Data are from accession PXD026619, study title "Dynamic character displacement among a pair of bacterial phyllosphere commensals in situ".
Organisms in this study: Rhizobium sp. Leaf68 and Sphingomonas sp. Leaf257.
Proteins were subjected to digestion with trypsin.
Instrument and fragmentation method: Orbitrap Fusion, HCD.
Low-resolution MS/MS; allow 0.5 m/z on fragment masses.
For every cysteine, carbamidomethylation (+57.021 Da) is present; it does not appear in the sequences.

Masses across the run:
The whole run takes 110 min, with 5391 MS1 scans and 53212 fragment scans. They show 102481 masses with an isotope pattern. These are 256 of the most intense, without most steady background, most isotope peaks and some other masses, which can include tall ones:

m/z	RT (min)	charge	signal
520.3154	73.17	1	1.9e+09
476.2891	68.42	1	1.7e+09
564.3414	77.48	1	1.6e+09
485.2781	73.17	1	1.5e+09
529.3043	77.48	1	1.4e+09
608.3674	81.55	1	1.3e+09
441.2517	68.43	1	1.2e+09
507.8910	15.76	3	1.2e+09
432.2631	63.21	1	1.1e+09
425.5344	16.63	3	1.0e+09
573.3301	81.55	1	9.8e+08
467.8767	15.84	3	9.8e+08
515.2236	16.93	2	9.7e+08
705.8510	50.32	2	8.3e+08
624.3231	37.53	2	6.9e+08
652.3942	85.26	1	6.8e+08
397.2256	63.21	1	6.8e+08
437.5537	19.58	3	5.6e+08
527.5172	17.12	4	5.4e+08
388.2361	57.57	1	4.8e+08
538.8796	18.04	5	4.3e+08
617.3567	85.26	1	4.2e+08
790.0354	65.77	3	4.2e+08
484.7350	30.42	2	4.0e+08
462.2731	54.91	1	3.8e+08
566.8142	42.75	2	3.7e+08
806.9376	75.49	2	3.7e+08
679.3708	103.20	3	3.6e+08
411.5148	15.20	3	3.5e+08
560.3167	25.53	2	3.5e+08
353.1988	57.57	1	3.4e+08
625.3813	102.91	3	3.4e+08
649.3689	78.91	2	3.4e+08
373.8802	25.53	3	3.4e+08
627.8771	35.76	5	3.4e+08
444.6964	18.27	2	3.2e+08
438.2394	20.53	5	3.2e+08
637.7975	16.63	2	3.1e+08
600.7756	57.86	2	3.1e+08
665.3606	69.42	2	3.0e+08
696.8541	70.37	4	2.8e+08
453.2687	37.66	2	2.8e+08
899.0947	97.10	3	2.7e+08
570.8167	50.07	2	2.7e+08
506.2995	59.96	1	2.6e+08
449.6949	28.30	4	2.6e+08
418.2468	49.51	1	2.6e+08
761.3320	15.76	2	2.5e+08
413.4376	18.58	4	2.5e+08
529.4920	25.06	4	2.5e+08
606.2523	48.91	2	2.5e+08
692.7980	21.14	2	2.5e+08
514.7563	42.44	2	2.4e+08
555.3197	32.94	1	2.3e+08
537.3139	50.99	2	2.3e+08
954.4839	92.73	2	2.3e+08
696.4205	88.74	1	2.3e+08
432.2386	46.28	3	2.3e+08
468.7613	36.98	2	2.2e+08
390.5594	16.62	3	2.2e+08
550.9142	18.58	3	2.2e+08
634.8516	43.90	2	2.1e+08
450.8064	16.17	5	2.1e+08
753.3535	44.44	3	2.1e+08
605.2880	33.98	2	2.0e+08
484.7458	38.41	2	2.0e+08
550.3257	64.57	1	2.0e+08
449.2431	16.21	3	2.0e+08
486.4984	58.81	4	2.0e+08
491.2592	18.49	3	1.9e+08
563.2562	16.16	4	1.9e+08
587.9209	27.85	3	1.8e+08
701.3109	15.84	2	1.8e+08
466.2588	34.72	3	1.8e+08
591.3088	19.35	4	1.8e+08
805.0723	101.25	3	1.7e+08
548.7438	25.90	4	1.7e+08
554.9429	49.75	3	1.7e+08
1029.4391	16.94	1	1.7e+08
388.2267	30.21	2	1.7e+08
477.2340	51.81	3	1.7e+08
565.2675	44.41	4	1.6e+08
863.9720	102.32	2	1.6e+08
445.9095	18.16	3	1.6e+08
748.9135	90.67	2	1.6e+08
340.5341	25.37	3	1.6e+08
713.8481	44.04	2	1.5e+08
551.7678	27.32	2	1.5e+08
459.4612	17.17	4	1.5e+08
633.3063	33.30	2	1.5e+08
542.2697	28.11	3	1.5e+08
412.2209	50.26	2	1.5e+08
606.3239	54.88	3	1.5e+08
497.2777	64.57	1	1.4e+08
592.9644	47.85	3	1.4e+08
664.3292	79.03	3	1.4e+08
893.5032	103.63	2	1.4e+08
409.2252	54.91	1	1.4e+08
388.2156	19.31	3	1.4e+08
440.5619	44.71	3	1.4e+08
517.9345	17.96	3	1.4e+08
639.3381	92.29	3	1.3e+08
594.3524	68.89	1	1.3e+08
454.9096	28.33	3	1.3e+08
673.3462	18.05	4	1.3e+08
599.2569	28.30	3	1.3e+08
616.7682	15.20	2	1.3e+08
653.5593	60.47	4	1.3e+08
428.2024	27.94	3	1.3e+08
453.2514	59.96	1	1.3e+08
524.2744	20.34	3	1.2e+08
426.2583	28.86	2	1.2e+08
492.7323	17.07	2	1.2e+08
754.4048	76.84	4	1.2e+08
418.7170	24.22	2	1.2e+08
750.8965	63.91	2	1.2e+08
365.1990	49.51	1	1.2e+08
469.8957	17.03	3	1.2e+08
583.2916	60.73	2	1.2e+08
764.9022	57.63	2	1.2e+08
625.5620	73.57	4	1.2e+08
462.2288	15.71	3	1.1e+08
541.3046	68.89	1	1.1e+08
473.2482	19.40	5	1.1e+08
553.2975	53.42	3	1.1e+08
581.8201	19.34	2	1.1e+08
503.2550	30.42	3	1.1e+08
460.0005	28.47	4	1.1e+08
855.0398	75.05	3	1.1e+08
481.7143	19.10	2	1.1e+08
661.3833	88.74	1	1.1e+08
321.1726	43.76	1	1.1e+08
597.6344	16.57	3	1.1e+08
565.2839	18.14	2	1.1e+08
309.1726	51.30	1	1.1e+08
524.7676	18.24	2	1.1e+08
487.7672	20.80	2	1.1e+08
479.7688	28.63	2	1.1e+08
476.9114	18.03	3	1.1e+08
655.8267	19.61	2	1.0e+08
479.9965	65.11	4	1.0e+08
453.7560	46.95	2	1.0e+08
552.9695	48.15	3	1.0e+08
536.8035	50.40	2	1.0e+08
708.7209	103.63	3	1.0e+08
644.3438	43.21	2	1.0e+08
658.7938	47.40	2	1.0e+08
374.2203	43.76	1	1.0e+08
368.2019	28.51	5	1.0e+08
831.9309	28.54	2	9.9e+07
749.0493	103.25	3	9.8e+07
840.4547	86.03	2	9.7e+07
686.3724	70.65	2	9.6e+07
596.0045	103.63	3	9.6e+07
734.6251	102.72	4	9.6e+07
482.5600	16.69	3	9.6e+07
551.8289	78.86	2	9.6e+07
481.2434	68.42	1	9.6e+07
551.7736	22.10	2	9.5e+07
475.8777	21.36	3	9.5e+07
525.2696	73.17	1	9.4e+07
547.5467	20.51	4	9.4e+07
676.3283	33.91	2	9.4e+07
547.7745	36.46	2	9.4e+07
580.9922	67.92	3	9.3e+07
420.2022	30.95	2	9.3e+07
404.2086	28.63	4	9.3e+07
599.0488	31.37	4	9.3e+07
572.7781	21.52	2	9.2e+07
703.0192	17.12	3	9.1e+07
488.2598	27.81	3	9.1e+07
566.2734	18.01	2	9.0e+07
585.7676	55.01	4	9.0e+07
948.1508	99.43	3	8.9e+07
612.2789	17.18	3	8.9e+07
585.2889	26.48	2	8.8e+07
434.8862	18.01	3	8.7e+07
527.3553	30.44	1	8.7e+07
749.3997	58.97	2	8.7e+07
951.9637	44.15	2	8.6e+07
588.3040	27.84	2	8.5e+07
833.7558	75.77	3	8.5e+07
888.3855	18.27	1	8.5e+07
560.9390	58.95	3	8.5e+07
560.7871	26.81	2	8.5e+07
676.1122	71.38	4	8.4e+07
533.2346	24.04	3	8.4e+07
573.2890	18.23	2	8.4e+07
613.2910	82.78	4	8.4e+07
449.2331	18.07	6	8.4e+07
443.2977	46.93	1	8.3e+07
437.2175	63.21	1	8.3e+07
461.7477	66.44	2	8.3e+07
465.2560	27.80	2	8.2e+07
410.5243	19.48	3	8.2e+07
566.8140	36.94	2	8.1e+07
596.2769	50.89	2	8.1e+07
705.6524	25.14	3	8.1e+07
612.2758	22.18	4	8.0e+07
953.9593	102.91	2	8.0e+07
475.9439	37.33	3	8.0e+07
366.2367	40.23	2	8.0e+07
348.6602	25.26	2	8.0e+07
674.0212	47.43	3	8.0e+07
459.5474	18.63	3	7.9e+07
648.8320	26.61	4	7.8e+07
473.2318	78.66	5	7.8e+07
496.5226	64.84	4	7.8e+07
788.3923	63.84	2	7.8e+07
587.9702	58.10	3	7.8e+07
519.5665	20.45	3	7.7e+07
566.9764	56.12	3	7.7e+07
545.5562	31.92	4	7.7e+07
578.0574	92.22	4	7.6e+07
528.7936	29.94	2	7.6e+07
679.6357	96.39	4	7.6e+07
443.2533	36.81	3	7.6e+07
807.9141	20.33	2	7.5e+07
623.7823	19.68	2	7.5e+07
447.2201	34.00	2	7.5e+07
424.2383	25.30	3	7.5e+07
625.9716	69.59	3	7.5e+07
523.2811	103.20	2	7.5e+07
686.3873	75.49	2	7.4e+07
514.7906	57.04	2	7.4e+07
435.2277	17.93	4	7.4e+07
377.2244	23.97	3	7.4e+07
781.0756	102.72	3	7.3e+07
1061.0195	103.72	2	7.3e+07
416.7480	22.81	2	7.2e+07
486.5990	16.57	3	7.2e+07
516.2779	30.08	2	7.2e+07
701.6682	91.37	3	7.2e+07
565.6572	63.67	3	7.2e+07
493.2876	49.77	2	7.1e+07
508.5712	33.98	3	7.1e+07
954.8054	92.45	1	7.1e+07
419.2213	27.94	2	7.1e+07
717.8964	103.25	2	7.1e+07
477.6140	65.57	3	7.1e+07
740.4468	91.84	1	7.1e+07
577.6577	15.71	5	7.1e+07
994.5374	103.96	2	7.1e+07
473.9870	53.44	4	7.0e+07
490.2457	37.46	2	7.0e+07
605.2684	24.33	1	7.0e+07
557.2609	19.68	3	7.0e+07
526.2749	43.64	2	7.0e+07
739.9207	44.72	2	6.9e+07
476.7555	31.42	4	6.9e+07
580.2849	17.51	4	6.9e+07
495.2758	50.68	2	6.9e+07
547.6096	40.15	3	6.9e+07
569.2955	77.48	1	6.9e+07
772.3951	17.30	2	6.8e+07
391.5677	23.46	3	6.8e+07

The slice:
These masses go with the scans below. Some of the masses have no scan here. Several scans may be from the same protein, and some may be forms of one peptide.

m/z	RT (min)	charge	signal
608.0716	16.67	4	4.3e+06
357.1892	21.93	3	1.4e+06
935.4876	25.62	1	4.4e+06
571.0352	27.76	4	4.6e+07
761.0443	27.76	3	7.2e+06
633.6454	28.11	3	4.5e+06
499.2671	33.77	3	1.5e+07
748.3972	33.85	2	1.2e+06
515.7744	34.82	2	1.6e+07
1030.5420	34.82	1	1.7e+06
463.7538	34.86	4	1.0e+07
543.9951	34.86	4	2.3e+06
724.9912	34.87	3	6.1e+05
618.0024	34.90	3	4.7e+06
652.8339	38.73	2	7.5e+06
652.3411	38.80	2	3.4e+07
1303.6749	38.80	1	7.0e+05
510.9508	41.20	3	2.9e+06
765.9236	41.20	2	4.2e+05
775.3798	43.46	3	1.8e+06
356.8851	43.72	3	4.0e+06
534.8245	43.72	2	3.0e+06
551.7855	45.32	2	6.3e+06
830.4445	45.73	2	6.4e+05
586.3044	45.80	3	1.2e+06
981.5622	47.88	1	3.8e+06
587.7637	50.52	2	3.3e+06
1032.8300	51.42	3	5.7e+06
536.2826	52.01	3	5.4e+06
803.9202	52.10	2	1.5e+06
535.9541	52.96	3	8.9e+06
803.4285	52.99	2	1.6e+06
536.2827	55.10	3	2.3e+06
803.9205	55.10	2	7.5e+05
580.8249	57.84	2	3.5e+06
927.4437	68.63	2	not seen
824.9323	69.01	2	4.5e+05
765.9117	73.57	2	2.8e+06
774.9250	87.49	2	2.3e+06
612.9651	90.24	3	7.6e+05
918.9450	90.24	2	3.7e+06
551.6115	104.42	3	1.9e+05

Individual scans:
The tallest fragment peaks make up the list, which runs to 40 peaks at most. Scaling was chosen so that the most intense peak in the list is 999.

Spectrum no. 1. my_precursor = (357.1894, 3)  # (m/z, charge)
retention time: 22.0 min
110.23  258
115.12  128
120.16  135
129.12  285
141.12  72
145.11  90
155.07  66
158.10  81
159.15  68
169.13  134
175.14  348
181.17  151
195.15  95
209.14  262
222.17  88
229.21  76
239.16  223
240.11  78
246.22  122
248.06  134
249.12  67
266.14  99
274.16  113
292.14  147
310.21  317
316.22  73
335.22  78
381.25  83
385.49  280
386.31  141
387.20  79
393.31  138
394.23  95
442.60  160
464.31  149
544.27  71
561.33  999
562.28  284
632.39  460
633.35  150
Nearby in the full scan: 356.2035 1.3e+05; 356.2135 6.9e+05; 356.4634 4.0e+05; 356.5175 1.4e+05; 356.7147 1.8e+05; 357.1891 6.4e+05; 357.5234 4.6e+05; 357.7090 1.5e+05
Top hit: GAATHAPAFAR
How sure: 99%
Marked peaks:
ion	m/z
y5	561.33
y6	632.39
y1	175.14
b2	129.12
y5 M+1	562.28
y7++	385.49
imm(H)	110.23
y6 M+1	633.35
y4	464.31
y3	393.31
imm(F)	120.16
y2	246.22
y1-NH3	158.10
y2-NH3	229.21
y5-NH3	544.27

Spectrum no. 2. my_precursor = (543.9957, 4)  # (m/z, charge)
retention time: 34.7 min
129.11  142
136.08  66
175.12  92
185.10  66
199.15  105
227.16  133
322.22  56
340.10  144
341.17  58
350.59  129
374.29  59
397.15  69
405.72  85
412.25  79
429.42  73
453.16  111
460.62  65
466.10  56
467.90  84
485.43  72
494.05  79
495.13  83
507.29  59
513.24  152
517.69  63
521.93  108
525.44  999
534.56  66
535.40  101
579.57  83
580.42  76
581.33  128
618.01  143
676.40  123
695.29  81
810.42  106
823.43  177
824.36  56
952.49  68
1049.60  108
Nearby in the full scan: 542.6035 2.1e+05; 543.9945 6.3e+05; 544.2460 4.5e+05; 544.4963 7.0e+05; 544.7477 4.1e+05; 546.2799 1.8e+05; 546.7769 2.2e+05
Top hit: DSHIQNDEGGAPEFYTHGAK
How sure: 99%
Marked peaks:
ion	m/z
y9++	525.44
y7	823.43
y5	513.24
b3	340.10
y12++	618.01
y1-H2O	129.11
b4++	227.16
b5	581.33
y6	676.40
b4	453.16
y9	1049.60
b7	810.42
a2	175.12
b7++	405.72
b6	695.29
y8	952.49
imm(Y)	136.08
b2-H2O	185.10
y10+++	374.29
b3-H2O	322.22
y7 M+1	824.36

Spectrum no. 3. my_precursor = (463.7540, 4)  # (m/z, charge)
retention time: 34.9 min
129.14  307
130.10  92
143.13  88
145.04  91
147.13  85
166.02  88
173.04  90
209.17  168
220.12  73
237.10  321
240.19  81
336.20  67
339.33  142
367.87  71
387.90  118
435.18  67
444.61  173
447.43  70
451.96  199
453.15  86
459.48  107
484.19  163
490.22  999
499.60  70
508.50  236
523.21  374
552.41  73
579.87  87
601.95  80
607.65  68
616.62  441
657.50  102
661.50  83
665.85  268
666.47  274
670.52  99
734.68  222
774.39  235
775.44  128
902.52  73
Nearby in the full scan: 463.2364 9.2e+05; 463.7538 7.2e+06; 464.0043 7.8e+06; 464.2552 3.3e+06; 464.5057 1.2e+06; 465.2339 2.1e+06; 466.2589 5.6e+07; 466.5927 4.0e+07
Top hit: DGLVHVSEIKNERVEK
How sure: 99%
Marked peaks:
ion	m/z
y12+++	490.22
y10++	616.62
y13+++	523.21
y1-H2O	129.14
y11++	665.85
y8++	508.50
y6	774.39
y12++	734.68
y7++	451.96
y11+++	444.61
y8+++	339.33
y6 M+1	775.44
y6++	387.90
parent-H2O++++	459.48
a2	145.04
b2	173.04
y15+++	579.87
y1	147.13
b12++	661.50
y7	902.52

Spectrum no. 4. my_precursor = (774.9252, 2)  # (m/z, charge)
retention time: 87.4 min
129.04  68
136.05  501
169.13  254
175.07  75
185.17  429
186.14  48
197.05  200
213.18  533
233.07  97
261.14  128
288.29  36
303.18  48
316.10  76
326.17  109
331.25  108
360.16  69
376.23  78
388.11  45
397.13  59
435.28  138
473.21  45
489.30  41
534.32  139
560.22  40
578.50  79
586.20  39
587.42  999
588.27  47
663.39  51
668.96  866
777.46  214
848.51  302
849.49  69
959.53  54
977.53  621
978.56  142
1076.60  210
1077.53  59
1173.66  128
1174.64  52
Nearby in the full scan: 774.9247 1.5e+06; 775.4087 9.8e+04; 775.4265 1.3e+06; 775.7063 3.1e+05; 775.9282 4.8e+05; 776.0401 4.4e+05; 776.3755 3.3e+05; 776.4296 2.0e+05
Top hit: LVYPVEANEVFLR
How sure: 99%
Marked peaks:
ion	m/z
y10++	587.42
y11++	668.96
y8	977.53
b2	213.18
imm(Y)	136.05
a2	185.17
y7	848.51
y6	777.46
y9	1076.60
y8 M+1	978.56
y4	534.32
y3	435.28
y10	1173.66
y10-H2O++	578.50
b3	376.23
y1	175.07
y7 M+1	849.49
y9 M+1	1077.53
y8-H2O	959.53
y10 M+1	1174.64
y5	663.39
b4	473.21
y8++	489.30
y2	288.29

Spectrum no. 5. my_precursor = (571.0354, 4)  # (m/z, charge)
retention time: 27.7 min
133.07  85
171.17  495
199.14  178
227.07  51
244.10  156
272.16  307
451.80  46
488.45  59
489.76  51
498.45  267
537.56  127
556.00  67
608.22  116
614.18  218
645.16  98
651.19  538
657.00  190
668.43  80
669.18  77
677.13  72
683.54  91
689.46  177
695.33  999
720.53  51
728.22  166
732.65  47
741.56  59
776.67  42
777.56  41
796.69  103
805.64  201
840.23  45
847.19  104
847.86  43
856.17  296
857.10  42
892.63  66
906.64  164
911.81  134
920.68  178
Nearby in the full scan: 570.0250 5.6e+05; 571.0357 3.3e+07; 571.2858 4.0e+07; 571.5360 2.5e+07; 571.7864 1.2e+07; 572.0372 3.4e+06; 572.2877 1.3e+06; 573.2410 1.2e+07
Top hit: VVDQETGAELEDNRPAREPR
How sure: 99%
Marked peaks:
ion	m/z
y18+++	695.33
a2	171.17
y2	272.16
y15++	856.17
y8++	498.45
y16+++	614.18
y14++	805.64
y17+++	657.00
y16++	920.68
b2	199.14
y19+++	728.22
y14+++	537.56
y11++	677.13
y9++	556.00
y12++	741.56
y11+++	451.80

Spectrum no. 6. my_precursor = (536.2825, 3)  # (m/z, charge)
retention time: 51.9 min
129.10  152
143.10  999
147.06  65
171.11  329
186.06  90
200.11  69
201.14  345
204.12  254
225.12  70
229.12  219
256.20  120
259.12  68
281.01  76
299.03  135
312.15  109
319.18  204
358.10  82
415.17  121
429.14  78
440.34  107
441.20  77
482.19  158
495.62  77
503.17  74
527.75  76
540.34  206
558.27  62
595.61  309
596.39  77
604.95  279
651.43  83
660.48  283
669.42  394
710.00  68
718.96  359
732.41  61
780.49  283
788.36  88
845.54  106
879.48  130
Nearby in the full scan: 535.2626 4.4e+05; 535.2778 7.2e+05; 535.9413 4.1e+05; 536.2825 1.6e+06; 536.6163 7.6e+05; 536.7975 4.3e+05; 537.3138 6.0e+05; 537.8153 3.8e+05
Top hit: GIVEEAEVGKIYN(deam)GK
How sure: 99%
Marked peaks:
ion	m/z
a2	143.10
y12++	669.42
y13++	718.96
b2	171.11
y12-H2O++	660.48
y7	780.49
y11++	604.95
y2	204.12
y10++	540.34
y3	319.18
y4	482.19
y1-H2O	129.10
y8	879.48
y8++	440.34
y2-H2O	186.06
b4++	200.11
y13-H2O++	710.00
y1	147.06

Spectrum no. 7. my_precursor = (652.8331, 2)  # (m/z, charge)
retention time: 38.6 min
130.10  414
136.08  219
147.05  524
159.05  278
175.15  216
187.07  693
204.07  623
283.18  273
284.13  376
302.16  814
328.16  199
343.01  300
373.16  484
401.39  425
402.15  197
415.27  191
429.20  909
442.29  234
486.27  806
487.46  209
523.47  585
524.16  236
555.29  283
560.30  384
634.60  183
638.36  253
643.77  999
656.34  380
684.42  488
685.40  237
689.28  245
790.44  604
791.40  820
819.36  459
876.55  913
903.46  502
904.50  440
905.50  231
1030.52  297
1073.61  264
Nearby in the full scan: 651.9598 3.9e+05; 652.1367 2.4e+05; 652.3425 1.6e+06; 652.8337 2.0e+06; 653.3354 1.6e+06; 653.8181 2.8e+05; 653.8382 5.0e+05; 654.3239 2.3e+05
Top hit: not identified

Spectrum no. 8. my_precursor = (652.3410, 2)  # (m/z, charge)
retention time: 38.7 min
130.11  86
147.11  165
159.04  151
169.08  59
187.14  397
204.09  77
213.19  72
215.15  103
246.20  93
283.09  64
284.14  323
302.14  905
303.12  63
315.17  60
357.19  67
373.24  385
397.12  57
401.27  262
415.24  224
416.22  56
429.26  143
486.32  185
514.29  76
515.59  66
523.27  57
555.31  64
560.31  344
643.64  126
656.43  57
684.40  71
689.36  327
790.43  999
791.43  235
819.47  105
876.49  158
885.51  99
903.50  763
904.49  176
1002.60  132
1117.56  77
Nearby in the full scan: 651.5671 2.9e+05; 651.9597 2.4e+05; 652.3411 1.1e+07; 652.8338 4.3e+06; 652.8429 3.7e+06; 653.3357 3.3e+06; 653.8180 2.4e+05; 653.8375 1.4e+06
Top hit: VSDVLTEGQEVK
How sure: 99%
Marked peaks:
ion	m/z
y7	790.43
b3	302.14
y8	903.50
b2	187.14
a4	373.24
y5	560.31
y6	689.36
b3-H2O	284.14
b4	401.27
y7 M+1	791.43
a5 or y4-NH3	486.32
y8 M+1	904.49
y1	147.11
a2	159.04
y9	1002.60
parent-H2O++	643.64
y8-H2O	885.51
y2	246.20
y1-NH3	130.11
y10	1117.56
b5	514.29
y3-H2O	357.19
b2-H2O	169.08

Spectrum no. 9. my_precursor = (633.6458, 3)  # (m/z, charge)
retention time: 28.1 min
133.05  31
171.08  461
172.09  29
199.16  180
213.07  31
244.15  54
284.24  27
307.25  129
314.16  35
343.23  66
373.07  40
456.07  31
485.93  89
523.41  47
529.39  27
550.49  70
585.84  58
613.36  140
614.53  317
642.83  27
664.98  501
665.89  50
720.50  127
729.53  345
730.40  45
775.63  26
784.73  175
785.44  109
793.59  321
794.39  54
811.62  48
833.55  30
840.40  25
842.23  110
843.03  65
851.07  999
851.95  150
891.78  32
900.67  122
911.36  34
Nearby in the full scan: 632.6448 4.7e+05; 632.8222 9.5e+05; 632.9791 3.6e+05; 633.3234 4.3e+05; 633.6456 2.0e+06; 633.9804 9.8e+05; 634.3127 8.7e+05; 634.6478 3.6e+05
Against scan 5, this peptide measures about 382.20 Da lighter. Recurring here: scan 5's b2. Shifted by that mass, divided by the ion's charge: scan 5's y8++ to 307.25 (y5++ here), y11++ to 485.93 (y8++ here), y12++ to 550.49 (y9++ here), y14++ to 614.53 (y11++ here), y15++ to 664.98 (y12++ here).
Top hit: VVDQETGAELEDNRPAR
How sure: 99%
Marked peaks:
ion	m/z
y15++	851.07
y12++	664.98
a2	171.08
y13++	729.53
y14++	793.59
y11++	614.53
b2	199.16
y14-H2O++ or y14-NH3++	784.73
y5	613.36
y5++	307.25
y13-H2O++	720.50
y16++	900.67
y15-H2O++ or y15-NH3++	842.23
y8++	485.93
y9++	550.49
y3	343.23
y10++	585.84
b3	314.16
b9-H2O	911.36
y14+++	529.39
y7-NH3	840.40

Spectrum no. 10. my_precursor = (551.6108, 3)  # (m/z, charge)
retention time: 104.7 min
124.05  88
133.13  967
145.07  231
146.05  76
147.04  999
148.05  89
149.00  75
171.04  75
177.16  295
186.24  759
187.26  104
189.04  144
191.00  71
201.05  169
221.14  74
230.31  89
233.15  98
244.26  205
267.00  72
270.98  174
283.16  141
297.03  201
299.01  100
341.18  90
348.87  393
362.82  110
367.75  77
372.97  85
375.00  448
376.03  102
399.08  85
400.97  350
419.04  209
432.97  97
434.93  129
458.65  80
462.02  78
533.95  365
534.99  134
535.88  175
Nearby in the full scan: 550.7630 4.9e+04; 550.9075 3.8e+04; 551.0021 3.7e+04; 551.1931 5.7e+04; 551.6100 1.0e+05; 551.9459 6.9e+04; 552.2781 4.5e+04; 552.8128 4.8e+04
Top hit: no confident match

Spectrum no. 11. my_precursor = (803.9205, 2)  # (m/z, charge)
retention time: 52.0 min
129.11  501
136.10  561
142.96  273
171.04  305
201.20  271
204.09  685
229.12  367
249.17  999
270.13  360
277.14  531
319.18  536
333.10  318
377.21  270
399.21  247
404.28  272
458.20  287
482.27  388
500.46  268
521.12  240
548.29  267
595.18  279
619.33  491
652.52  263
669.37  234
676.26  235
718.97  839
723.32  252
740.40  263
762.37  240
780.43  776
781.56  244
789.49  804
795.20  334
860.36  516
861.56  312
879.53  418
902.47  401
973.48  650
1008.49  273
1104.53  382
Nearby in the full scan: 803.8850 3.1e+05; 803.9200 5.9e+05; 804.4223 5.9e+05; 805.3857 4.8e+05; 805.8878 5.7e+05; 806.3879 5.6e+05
Same neutral mass as scan 6, in a different charge state and at about the same time. Shared peaks include that scan's b2, y2, y3, y4, y7, y8, y12++ and y13++.
Top hit: GIVEEAEVGKIYN(deam)GK
How sure: 99%
Marked peaks:
ion	m/z
y13++	718.97
y7	780.43
y2	204.09
imm(Y)	136.10
y3	319.18
y1-H2O	129.11
y8	879.53
y4	482.27
b3	270.13
parent-H2O++	795.20
b2	171.04
y5	595.18
a2	142.96
y9	1008.49
y6	723.32
b4	399.21
y7 M+1	781.56
y7-H2O	762.37
y12++	669.37

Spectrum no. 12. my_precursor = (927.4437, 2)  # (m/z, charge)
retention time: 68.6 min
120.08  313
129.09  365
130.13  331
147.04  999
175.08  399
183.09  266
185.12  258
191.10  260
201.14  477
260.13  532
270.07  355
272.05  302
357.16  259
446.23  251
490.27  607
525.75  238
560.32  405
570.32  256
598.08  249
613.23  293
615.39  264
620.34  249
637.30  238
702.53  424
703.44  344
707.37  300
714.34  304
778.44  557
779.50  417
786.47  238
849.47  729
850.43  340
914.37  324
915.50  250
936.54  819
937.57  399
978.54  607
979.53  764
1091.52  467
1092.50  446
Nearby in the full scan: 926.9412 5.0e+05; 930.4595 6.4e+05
Top hit: ISSSDGSQIEAAM(ox)NWIK at M+1
How sure: 99%
Marked peaks:
ion	m/z
y1	147.04
y7	849.47
y8	978.54
b5	490.27
y6	778.44
a3 or y2	260.13
b2	201.14
y9	1091.52
y4	560.32
y1-H2O	129.09
b3-H2O	270.07
y7 M+1	850.43
y5	707.37
b2-H2O	183.09
b4-H2O	357.16
y3	446.23

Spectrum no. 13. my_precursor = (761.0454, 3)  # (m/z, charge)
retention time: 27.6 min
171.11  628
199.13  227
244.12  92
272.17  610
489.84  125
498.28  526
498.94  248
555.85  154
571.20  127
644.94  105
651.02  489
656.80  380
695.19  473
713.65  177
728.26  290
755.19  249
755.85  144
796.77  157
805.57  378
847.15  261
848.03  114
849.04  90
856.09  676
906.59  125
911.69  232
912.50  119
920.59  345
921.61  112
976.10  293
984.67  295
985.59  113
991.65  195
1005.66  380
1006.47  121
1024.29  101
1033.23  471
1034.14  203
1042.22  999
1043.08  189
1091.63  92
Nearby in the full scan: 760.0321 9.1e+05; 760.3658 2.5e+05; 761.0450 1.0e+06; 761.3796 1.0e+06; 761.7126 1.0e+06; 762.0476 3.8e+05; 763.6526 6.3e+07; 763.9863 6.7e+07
Same neutral mass as scan 5, at another charge and at about the same time. The peaks in common include that scan's y8++, y9++, y14++, y15++, y16++, y17+++, y18+++ and y19+++.
Top hit: VVDQETGAELEDNRPAREPR
How sure: 99%
Marked peaks:
ion	m/z
y18++	1042.22
y15++	856.09
a2	171.11
y2	272.17
y8++	498.28
y18+++	695.19
b18++	1005.66
y17+++	656.80
y14++	805.57
y16++	920.59
y17++	984.67
y19+++	728.26
y15-H2O++	847.15
parent-H2O+++	755.19
b2	199.13
y9++	555.85
b5	571.20
y19++	1091.63

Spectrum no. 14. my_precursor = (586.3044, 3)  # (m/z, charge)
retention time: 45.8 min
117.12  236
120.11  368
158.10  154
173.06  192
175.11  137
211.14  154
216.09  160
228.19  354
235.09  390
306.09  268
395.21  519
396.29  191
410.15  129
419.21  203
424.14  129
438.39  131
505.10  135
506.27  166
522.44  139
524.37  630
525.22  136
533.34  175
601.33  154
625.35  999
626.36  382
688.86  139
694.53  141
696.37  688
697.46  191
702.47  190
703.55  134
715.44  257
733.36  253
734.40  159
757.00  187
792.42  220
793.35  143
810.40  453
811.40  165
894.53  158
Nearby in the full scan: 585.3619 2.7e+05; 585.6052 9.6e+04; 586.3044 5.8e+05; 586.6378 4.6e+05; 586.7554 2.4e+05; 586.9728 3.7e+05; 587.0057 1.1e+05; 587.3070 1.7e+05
Top hit: VQPHAISITNATEYGR
How sure: 99%
Marked peaks:
ion	m/z
y5	625.35
y6	696.37
y4	524.37
y3	395.21
y7	810.40
y5 M+1	626.36
b2	228.19
b7-H2O	715.44
b7	733.36
y6 M+1	697.46
y3 M+1	396.29
b5	533.34
y4-H2O	506.27
y7 M+1	811.40
y1-NH3	158.10
b2-NH3	211.14
b10-H2O++	522.44
y1	175.11
y4 M+1	525.22
b8++	424.14

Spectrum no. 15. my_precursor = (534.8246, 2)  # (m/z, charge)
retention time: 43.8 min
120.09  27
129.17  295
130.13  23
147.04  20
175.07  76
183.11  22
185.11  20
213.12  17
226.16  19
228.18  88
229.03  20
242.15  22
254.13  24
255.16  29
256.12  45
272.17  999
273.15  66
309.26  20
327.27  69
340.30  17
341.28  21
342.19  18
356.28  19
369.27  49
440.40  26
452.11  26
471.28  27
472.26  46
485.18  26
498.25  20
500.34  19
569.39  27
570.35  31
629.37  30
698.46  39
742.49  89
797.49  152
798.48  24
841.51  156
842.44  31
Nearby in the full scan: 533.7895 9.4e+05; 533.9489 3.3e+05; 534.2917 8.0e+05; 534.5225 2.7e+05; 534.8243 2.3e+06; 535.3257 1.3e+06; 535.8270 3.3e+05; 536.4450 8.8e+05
Top hit: VKVLEIDPR
How sure: 99%
Marked peaks:
ion	m/z
y2	272.17
y7	841.51
b7	797.49
y6	742.49
b2	228.18
y1	175.07
b3	327.27
y3-H2O	369.27
y7 M+1	842.44
y5	629.37
y2-NH3	255.16
b5	569.39
b4	440.40
b7 M+1	798.48
y2-H2O	254.13
b3-H2O	309.26
y4	500.34

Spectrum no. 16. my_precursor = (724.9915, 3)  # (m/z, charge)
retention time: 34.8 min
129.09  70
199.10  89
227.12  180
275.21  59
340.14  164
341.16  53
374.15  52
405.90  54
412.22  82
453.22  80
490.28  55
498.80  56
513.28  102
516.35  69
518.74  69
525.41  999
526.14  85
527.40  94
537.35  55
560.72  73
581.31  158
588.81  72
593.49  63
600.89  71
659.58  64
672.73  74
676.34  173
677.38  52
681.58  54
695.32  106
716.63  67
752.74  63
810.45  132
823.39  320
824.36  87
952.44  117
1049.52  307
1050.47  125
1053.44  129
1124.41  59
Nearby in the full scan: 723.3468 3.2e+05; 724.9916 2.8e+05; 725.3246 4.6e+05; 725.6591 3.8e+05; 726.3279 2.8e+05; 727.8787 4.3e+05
Same neutral mass as scan 2, at another charge and at about the same time. Shared peaks include that scan's b7, y5, y6, y7, y8, y9, y9++ and y10+++.
Top hit: DSHIQNDEGGAPEFYTHGAK
How sure: 99%
Marked peaks:
ion	m/z
y9++	525.41
y7	823.39
y9	1049.52
b4++	227.12
y6	676.34
b3	340.14
b5	581.31
b7	810.45
b10	1053.44
y9 M+1	1050.47
y8	952.44
b6	695.32
y5	513.28
b10++	527.40
y7 M+1	824.36
y4	412.22
b4	453.22
y10++	560.72
y1-H2O	129.09
b11	1124.41
y3	275.21
b9++	498.80
y10+++	374.15

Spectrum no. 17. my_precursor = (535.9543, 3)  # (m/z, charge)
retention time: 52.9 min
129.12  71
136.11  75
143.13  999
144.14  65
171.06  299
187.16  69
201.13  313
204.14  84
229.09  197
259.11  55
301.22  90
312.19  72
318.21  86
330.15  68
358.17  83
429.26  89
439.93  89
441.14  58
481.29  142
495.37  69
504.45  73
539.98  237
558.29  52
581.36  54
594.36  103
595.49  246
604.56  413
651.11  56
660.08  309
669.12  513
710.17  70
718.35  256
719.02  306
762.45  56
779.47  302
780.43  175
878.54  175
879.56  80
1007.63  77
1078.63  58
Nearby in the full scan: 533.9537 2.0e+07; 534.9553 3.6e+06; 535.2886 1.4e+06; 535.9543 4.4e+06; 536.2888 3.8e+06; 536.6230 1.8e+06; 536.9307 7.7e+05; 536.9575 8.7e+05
Relative to scan 6, this peptide measures about 0.98 Da lighter. The peaks in common include scan 6's b2, y2, y8++, y10++, y11++ and y12++.
Top hit: GIVEEAEVGKIYNGK
How sure: 99%
Marked peaks:
ion	m/z
a2	143.13
y12++	669.12
y11++	604.56
y12-H2O++	660.08
y7	779.47
b2	171.06
y13++	718.35
y11-H2O++	595.49
y10++	539.98
y8	878.54
y7 M+1	780.43
y4	481.29
y5	594.36
y3-NH3	301.22
y8++	439.93
y3	318.21
y2	204.14
y8 M+1	879.56
y9	1007.63
imm(Y)	136.11
y9++	504.45
y1-H2O	129.12
y2-NH3	187.16
y9-H2O++	495.37
y10	1078.63
y7-NH3	762.45
b6-H2O	581.36

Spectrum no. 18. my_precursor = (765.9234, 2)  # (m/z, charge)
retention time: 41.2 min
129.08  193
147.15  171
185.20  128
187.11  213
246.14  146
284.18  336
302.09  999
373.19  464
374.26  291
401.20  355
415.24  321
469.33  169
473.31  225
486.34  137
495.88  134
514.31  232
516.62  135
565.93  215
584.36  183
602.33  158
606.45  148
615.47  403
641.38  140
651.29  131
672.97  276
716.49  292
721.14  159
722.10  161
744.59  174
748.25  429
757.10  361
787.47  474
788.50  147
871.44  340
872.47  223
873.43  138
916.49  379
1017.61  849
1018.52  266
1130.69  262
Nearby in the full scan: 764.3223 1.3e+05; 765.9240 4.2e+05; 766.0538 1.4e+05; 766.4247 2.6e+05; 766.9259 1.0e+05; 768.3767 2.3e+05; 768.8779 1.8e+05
Compared with scan 8, the neutral mass is about 227.16 Da heavier. The peaks in common include that scan's b2, b3, b4, b5, y1 and y2. Shifted by that mass: scan 8's y5 to 787.47 (y7 here), y6 to 916.49 (y8 here), y7 to 1017.61 (y9 here), y8 to 1130.69 (y10 here).
Top hit: VSDVLTEGQEVKVK
How sure: 99%
Marked peaks:
ion	m/z
b3	302.09
y9	1017.61
y7	787.47
a4	373.19
y11++ or b6	615.47
y8	916.49
parent-H2O++	757.10
b4	401.20
b3-H2O	284.18
y13++ or a7	716.49
y3	374.26
y12++	672.97
y9 M+1	1018.52
y10	1130.69
b5	514.31
y4	473.31
y10++	565.93
b2	187.11
y1-H2O	129.08
y5-H2O	584.36
y1	147.15
y5	602.33
y11-H2O++	606.45
y7 M+1	788.50
y2	246.14
a5	486.34

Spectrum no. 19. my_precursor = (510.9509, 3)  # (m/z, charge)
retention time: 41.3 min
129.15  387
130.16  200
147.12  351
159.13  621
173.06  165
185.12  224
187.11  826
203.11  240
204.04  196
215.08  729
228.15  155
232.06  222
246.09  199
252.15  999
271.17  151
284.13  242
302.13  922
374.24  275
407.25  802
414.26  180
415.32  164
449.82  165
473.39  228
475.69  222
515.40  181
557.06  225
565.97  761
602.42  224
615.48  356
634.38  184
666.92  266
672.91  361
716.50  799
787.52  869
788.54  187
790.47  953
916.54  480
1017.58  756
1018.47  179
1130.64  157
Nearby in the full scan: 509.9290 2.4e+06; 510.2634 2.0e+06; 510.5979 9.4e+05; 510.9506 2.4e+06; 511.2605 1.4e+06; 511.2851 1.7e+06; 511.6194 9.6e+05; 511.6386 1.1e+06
The same neutral mass as scan 18, in a different charge state and at about the same time. The peaks in common include scan 18's y4, y5, y7, y8, y9, y10, y10++ and y12++.
Top hit: VSDVLTEGQEVKVK
How sure: 99%
Marked peaks:
ion	m/z
b3	302.13
y7	787.52
b2	187.11
y13++	716.50
y10++	565.97
y9	1017.58
a2	159.13
y8	916.54
y1-H2O	129.15
y12++	672.91
y11++	615.48
y1	147.12
y3	374.24
b3-H2O	284.13
y4	473.39
y10-H2O++	557.06
y5	602.42
y2	246.09
y7 M+1	788.54
b12-H2O++	634.38
y9 M+1	1018.47
y8-H2O++	449.82
y10	1130.64
y2-H2O	228.15

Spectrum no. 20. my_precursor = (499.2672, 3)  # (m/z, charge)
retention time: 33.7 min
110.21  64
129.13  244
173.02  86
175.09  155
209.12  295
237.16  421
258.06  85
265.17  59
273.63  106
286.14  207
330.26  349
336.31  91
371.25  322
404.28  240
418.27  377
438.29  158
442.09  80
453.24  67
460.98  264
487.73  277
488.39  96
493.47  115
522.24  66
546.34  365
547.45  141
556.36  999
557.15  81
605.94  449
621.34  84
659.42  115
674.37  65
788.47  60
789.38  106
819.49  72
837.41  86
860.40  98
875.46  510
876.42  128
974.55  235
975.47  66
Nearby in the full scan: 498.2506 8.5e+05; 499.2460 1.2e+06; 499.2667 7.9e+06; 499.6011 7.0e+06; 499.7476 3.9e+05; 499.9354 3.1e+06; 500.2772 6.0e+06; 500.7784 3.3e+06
Relative to scan 3, the neutral mass is about 356.21 Da lighter. Recurring here: scan 3's b2. Shifted by that mass, divided by the ion's charge: that scan's y6 to 418.27 (y3 here), y7 to 546.34 (y4 here), y7++ to 273.63 (y4++ here), y8++ to 330.26 (y5++ here), y10++ to 438.29 (y7++ here).
Top hit: DGLVHVSEIKNER
How sure: 99%
Marked peaks:
ion	m/z
y9++	556.36
y7	875.46
y10++	605.94
y3	418.27
y4	546.34
y5++	330.26
y9+++	371.25
y8++	487.73
y12+++	460.98
y10+++	404.28
y8	974.55
b3	286.14
y7++	438.29
y1	175.09
y4 M+1	547.45
y7 M+1	876.42
parent-H2O+++	493.47
y5	659.42
y4++	273.63
b8	837.41
b2	173.02
b6	621.34
y11+++	442.09
b8-H2O	819.49
b5	522.24
y8 M+1	975.47
imm(H)	110.21
y6	788.47

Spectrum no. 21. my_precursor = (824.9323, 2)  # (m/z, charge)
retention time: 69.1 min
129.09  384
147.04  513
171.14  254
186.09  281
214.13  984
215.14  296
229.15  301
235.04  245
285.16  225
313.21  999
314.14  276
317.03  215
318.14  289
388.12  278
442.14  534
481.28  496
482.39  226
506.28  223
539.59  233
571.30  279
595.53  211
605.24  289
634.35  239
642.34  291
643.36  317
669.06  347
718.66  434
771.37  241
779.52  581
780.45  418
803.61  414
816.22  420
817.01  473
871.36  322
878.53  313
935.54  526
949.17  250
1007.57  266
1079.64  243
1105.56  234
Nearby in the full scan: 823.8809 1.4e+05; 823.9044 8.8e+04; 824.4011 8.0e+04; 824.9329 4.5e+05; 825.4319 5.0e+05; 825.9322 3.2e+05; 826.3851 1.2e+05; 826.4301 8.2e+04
Relative to scan 17, the neutral mass is about 43.01 Da heavier. Recurring here: that scan's y3, y4, y7, y8, y9, y12++ and y13++. Moved by the same mass: scan 17's b2 to 214.13.
Top hit: (carb)-GIVEEAEVGKIYNGK
How sure: 90%
Marked peaks:
ion	m/z
b3	313.21
b2	214.13
y7	779.52
b4	442.14
y1	147.04
y4	481.28
y13++	718.66
parent-H2O++	816.22
y1-H2O	129.09
y12++	669.06
y8	878.53
b6	642.34
y3	318.14
a2 or y2-H2O	186.09
b5	571.30
y9	1007.57
b7	771.37
a3	285.16
y11-H2O++	595.53

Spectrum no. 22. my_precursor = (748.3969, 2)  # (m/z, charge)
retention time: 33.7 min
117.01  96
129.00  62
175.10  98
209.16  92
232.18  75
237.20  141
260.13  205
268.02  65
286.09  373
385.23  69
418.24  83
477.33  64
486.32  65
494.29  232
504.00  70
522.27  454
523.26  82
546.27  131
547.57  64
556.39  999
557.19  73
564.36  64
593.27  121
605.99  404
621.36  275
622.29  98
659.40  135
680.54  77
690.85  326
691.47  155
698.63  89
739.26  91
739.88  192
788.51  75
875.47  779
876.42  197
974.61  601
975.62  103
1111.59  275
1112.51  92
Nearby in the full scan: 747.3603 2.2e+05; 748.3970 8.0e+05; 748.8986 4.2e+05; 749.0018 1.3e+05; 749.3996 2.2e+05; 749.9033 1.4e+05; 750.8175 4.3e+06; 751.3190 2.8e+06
The same neutral mass as scan 20, in a different charge state and at about the same time. Shared peaks include scan 20's y3, y4, y5, y6, y7, y8, y9++ and y10++.
Top hit: DGLVHVSEIKNER
How sure: 99%
Marked peaks:
ion	m/z
y9++	556.39
y7	875.47
y8	974.61
b5	522.27
y10++	605.99
b3	286.09
y12++	690.85
b6	621.36
y9	1111.59
a5	494.29
y7 M+1	876.42
y5	659.40
y4	546.27
y8 M+1	975.62
b6 M+1	622.29
y1	175.10
y9 M+1	1112.51
parent-H2O++	739.26
y3	418.24
b5 M+1	523.26
y6	788.51
b4	385.23
b3-H2O	268.02

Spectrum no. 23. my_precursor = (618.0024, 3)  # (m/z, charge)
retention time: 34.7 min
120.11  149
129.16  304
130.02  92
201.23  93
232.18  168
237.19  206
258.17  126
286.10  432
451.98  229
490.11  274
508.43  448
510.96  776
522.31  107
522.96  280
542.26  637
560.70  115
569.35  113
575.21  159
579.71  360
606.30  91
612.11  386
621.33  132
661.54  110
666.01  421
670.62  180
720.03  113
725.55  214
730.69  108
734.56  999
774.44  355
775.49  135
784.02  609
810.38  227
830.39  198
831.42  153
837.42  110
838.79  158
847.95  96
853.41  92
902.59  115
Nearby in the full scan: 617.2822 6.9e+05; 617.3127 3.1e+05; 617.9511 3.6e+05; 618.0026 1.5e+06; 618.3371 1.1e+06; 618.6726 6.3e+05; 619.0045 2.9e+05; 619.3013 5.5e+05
The same neutral mass as scan 3, at another charge and at about the same time. Recurring here: that scan's y6, y7, y7++, y8++, y11++, y12++, y12+++ and y15+++.
Top hit: DGLVHVSEIKNERVEK
How sure: 99%
Marked peaks:
ion	m/z
y12++	734.56
y13++	784.02
y8++	508.43
b3	286.10
y11++	666.01
parent-H2O+++	612.11
y15+++	579.71
y6	774.44
y1-H2O	129.16
y12+++	490.11
y7++	451.98
y12-H2O++	725.55
y6 M+1	775.49
b6	621.33
a3 or y2-H2O	258.17
y7	902.59
b8	837.42
b12++	661.54
b5	522.31
b15++	853.41

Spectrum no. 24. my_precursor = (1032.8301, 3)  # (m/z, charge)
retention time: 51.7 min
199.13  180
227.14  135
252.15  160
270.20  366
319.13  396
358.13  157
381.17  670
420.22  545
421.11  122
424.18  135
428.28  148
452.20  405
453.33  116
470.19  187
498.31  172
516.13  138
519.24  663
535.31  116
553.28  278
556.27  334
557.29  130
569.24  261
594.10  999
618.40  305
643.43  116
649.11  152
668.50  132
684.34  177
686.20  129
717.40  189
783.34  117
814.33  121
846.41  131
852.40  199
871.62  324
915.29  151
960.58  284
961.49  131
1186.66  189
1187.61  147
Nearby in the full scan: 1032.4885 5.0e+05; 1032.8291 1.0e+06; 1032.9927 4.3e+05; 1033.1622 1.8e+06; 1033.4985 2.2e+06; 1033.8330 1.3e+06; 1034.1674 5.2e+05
Top hit: unknown

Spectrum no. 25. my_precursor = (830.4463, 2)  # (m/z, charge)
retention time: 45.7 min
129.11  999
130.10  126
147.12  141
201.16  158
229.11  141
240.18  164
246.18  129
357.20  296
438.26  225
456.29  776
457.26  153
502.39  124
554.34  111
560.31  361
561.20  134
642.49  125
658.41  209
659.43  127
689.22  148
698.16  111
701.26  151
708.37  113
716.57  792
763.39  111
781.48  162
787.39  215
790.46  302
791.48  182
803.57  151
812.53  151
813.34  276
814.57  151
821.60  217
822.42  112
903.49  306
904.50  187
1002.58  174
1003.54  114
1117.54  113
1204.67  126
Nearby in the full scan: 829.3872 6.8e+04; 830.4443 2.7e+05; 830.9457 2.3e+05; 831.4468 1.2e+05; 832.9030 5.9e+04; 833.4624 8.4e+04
Against scan 8, the neutral mass is about 356.21 Da heavier. Recurring here: that scan's y1, y2, y5, y6, y7, y8, y9 and y10. Moved by the same mass: scan 8's b3 to 658.41 (b6 here).
Top hit: VEKVSDVLTEGQEVK
How sure: 99%
Marked peaks:
ion	m/z
y1-H2O	129.11
y13++	716.57
b4	456.29
y5	560.31
y8	903.49
y7	790.46
b3	357.20
b4-H2O	438.26
parent-H2O++	821.60
b6	658.41
y8 M+1	904.50
y7 M+1	791.48
y9	1002.58
a2	201.16
b4 M+1	457.26
y6	689.22
y1	147.12
b2	229.11
y5 M+1	561.20
y2	246.18
y11	1204.67
y9 M+1	1003.54
y10	1117.54

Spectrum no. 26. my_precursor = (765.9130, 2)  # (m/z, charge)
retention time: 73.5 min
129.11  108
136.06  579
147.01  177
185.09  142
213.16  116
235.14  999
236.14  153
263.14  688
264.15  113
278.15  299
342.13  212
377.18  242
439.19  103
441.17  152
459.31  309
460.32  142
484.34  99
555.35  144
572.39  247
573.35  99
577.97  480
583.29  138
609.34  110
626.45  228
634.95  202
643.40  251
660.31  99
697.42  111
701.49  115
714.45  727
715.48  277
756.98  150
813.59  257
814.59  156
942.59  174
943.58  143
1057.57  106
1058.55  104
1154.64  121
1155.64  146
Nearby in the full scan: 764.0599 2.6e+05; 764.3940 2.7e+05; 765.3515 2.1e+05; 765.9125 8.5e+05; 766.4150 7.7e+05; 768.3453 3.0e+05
Top hit: VYNPDEVAAIGALAK
How sure: 99%
Marked peaks:
ion	m/z
a2	235.14
y8	714.45
b2	263.14
imm(Y)	136.06
y12++	577.97
y5	459.31
y8 M+1	715.48
y9	813.59
y7	643.40
y6	572.39
b3	377.18
y13++	634.95
y1	147.01
y10	942.59
y9 M+1	814.59
parent-H2O++	756.98
y6-NH3	555.35
y12	1154.64
y8-NH3	697.42
y1-H2O	129.11
y11	1057.57
y6 M+1	573.35

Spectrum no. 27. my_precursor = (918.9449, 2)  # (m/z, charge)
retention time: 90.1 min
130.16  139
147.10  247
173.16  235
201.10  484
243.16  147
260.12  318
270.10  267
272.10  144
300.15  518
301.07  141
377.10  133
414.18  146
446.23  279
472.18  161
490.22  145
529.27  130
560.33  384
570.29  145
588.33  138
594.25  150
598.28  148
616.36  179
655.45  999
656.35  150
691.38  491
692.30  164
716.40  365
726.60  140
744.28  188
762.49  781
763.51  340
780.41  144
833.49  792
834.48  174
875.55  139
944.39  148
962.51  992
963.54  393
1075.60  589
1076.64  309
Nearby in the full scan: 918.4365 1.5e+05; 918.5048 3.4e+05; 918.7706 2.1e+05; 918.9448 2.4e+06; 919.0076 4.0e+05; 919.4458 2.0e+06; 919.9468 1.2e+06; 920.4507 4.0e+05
Top hit: ISSSDGSQIEAAMNWIK
How sure: 99%
Marked peaks:
ion	m/z
y8	962.51
y7	833.49
y6	762.49
y9	1075.60
y5	691.38
b2	201.10
y8 M+1	963.54
y4	560.33
y6 M+1	763.51
a3 or y2	260.12
y9 M+1	1076.64
y3	446.23
b3-H2O	270.10
y1	147.10
a2	173.16
b8-H2O or y6-H2O	744.28
b7-H2O	616.36
y7 M+1	834.48
y5 M+1	692.30
b5-H2O	472.18
y2-NH3	243.16
b5	490.22
y1-NH3	130.16
b9	875.55
b6-H2O	529.27

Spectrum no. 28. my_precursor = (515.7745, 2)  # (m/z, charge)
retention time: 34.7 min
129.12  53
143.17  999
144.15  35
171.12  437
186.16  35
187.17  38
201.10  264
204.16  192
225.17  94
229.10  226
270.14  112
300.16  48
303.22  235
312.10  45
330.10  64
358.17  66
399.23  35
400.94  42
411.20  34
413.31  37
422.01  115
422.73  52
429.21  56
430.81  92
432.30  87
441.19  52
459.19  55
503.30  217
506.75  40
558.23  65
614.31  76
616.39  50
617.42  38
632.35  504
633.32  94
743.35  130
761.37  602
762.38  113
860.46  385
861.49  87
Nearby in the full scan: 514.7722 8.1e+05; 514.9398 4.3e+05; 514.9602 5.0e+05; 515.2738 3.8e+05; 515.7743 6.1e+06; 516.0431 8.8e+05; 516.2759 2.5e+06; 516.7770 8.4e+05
Compared with scan 17, this peptide measures about 575.31 Da lighter. Shared peaks include scan 17's b2 and y2. Shifted by that mass, divided by the ion's charge: that scan's y8 to 303.22 (y3 here), y9 to 432.30 (y4 here), y10 to 503.30 (y5 here), y13++ to 430.81 (y8++ here).
Top hit: GIVEEAEVGK
How sure: 99%
Marked peaks:
ion	m/z
a2	143.17
y7	761.37
y6	632.35
b2	171.12
y8	860.46
y3	303.22
y5	503.30
y2	204.16
y7-H2O	743.35
y7 M+1	762.38
b3	270.14
y6 M+1	633.32
y8++	430.81
y8 M+1	861.49
y4	432.30
y6-H2O	614.31
y1-H2O	129.12
parent-H2O++	506.75
y2-NH3	187.17
b4	399.23
y2-H2O	186.16

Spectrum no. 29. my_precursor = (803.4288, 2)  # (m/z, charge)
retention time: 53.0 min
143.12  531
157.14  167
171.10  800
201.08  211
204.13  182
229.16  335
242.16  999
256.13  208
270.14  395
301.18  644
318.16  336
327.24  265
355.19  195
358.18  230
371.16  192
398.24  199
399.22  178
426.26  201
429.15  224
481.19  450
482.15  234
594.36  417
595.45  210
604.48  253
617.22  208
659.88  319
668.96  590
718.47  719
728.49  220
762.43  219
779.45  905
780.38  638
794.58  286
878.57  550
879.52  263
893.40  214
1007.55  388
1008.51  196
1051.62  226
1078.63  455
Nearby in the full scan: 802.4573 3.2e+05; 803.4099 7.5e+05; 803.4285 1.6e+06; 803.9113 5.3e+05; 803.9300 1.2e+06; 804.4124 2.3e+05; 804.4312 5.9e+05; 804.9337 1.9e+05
Same neutral mass as scan 17, at another charge and at about the same time. Shared peaks include that scan's y5, y7, y8, y9, y10, y11++, y12++ and y13++.
Top hit: GIVEEAEVGKIYNGK
How sure: 99%
Marked peaks:
ion	m/z
a3	242.16
y7	779.45
b2	171.10
y13++	718.47
y3-NH3	301.18
y12++	668.96
y8	878.57
a2	143.12
y10	1078.63
y4	481.19
y5	594.36
b3	270.14
y9	1007.55
y3	318.16
parent-H2O++	794.58
y8 M+1	879.52
y11++	604.48
y7-NH3	762.43
y5 M+1	595.45
y9 M+1	1008.51
a4	371.16
y2	204.13
b4	399.22

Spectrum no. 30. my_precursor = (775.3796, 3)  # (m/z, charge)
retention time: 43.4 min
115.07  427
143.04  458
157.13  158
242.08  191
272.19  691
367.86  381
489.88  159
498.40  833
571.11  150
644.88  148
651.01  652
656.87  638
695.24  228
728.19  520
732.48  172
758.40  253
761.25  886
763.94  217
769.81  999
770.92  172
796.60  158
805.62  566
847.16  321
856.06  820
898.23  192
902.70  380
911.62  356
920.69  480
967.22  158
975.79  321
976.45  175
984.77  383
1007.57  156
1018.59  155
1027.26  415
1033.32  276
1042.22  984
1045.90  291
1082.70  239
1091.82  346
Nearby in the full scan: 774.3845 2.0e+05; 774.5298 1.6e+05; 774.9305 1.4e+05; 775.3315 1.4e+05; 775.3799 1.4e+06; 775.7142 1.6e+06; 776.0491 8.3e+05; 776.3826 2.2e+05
Top hit: (carb)-VVDQETGAELEDNRPAREPR
How sure: 35%
Other possibilities: anything else - 65%
Marked peaks:
ion	m/z
y18++	1042.22
y8++	498.40
y15++	856.06
y2	272.19
y14++	805.62
y19+++	728.19
y16++	920.69
b1	143.04
a1	115.07
b18++	1027.26
y17++	984.77
y19++	1091.82
y18-H2O++ or y18-NH3++	1033.32
y19-H2O++	1082.70
y18+++	695.24
b2	242.08
y12-H2O++	732.48
y1-H2O	157.13
y14-H2O++	796.60
y15+++	571.11

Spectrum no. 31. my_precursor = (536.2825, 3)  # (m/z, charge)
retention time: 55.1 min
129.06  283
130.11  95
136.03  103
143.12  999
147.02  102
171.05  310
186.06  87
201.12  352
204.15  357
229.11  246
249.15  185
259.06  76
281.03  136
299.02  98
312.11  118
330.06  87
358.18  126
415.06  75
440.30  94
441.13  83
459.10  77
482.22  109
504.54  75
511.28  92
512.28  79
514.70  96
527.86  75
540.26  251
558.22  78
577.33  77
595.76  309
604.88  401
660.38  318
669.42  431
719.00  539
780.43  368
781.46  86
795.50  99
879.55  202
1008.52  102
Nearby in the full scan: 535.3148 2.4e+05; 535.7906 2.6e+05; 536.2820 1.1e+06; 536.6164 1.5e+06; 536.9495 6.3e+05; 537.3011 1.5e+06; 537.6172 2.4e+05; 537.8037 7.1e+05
The same precursor as scan 6, but 3 min later. Shared peaks include that scan's y4, y7, y8, y8++, y10++, y11++, y12++ and y13++.
Top hit: GIVEEAEVGKIYN(deam)GK
How sure: 98%
Marked peaks:
ion	m/z
a2	143.12
y13++	719.00
y12++	669.42
y11++	604.88
y7	780.43
y2	204.15
y12-H2O++	660.38
b2	171.05
y11-H2O++	595.76
y1-H2O	129.06
y10++	540.26
y8	879.55
y4	482.22
imm(Y)	136.03
y9	1008.52
y1	147.02
y8++	440.30
b5-NH3 or y14-H2O+++	511.28
y2-H2O	186.06
y7 M+1	781.46
y5-H2O	577.33

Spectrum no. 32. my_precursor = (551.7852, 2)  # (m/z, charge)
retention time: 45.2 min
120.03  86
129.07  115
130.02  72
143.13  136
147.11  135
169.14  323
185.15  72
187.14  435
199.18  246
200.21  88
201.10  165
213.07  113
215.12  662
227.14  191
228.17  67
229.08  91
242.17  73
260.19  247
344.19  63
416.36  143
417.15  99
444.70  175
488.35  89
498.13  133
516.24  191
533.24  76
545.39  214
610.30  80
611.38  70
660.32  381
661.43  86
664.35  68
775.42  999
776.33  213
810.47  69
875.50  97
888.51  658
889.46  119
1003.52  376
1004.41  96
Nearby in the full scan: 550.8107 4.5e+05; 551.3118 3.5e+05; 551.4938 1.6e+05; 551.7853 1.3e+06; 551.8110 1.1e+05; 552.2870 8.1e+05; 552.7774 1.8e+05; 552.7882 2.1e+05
Top hit: VDIDDEGVIK
How sure: 99%
Marked peaks:
ion	m/z
y7	775.42
b2	215.12
y8	888.51
a2	187.14
y6	660.32
y9	1003.52
y2	260.19
y5	545.39
y7 M+1	776.33
y8++	444.70
y4	416.36
y1	147.11
y8 M+1	889.46
y1-H2O	129.07
y9 M+1	1004.41
y6 M+1	661.43
y2-H2O	242.17

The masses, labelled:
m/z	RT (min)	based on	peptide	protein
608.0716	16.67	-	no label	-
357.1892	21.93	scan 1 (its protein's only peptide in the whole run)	GAATHAPAFAR	Acetyltransferase (A0A147J1B6) (rests on one peptide)
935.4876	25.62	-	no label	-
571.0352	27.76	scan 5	VVDQETGAELEDNRPAREPR	pnp
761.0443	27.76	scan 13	VVDQETGAELEDNRPAREPR	pnp
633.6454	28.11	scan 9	VVDQETGAELEDNRPAR	pnp
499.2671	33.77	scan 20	DGLVHVSEIKNER	pnp
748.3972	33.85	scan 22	DGLVHVSEIKNER	pnp
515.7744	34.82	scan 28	GIVEEAEVGK	pnp
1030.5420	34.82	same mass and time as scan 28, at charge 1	GIVEEAEVGK	pnp
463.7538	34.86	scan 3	DGLVHVSEIKNERVEK	pnp
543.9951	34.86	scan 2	DSHIQNDEGGAPEFYTHGAK	Low specificity L-threonine aldolase (A0A7Y7QYY1)
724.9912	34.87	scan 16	DSHIQNDEGGAPEFYTHGAK	Low specificity L-threonine aldolase (A0A7Y7QYY1)
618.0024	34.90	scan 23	DGLVHVSEIKNERVEK	pnp
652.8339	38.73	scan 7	no label	-
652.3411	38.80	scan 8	VSDVLTEGQEVK	pnp
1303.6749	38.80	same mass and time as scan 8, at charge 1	VSDVLTEGQEVK	pnp
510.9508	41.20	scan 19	VSDVLTEGQEVKVK	pnp
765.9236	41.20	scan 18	VSDVLTEGQEVKVK	pnp
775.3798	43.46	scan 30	(carb)-VVDQETGAELEDNRPAREPR (only a guess)	pnp, if the peptide is right
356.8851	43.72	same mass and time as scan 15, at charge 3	VKVLEIDPR	pnp
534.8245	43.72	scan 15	VKVLEIDPR	pnp
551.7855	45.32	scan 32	VDIDDEGVIK	pnp
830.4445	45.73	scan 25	VEKVSDVLTEGQEVK	pnp
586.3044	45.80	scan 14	VQPHAISITNATEYGR	Low specificity L-threonine aldolase (A0A7Y7QYY1)
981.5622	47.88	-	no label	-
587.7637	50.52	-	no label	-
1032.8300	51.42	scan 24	no label	-
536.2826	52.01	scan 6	GIVEEAEVGKIYN(deam)GK	pnp
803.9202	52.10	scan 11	GIVEEAEVGKIYN(deam)GK	pnp
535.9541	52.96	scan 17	GIVEEAEVGKIYNGK	pnp
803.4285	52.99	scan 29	GIVEEAEVGKIYNGK	pnp
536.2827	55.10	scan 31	GIVEEAEVGKIYN(deam)GK	pnp
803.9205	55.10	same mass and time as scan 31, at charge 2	GIVEEAEVGKIYN(deam)GK	pnp
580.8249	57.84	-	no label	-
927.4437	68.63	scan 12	ISSSDGSQIEAAM(ox)NWIK at M+1	pnp
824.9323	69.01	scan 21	(carb)-GIVEEAEVGKIYNGK	pnp
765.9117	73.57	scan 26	VYNPDEVAAIGALAK	Low specificity L-threonine aldolase (A0A7Y7QYY1)
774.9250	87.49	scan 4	LVYPVEANEVFLR	a variant or close relative of Low specificity L-threonine aldolase (A0A7Y7QYY1)
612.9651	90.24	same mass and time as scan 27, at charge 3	ISSSDGSQIEAAMNWIK	pnp
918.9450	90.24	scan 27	ISSSDGSQIEAAMNWIK	pnp
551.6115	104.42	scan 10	no label	-

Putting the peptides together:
- Scans 2, 4, 14, 16 and 26: 4 peptides of Low specificity L-threonine aldolase (HKX05_18975, A0A7Y7QYY1, Sphingomonas sanguinis) or of its close relatives.
- Scans 3, 5, 6, 8, 9, 11, 12, 13, 15, 17, 18, 19, 20, 21, 22, 23, 25, 27, 28, 29, 31 and 32: 12 peptides of Polyribonucleotide nucleotidyltransferase (pnp, A0ABU5LRA0, Sphingomonas sanguinis). These scans cover residues 586-627, 645-681 and 690-709 of its 777 residues. Scan 30 may belong here too.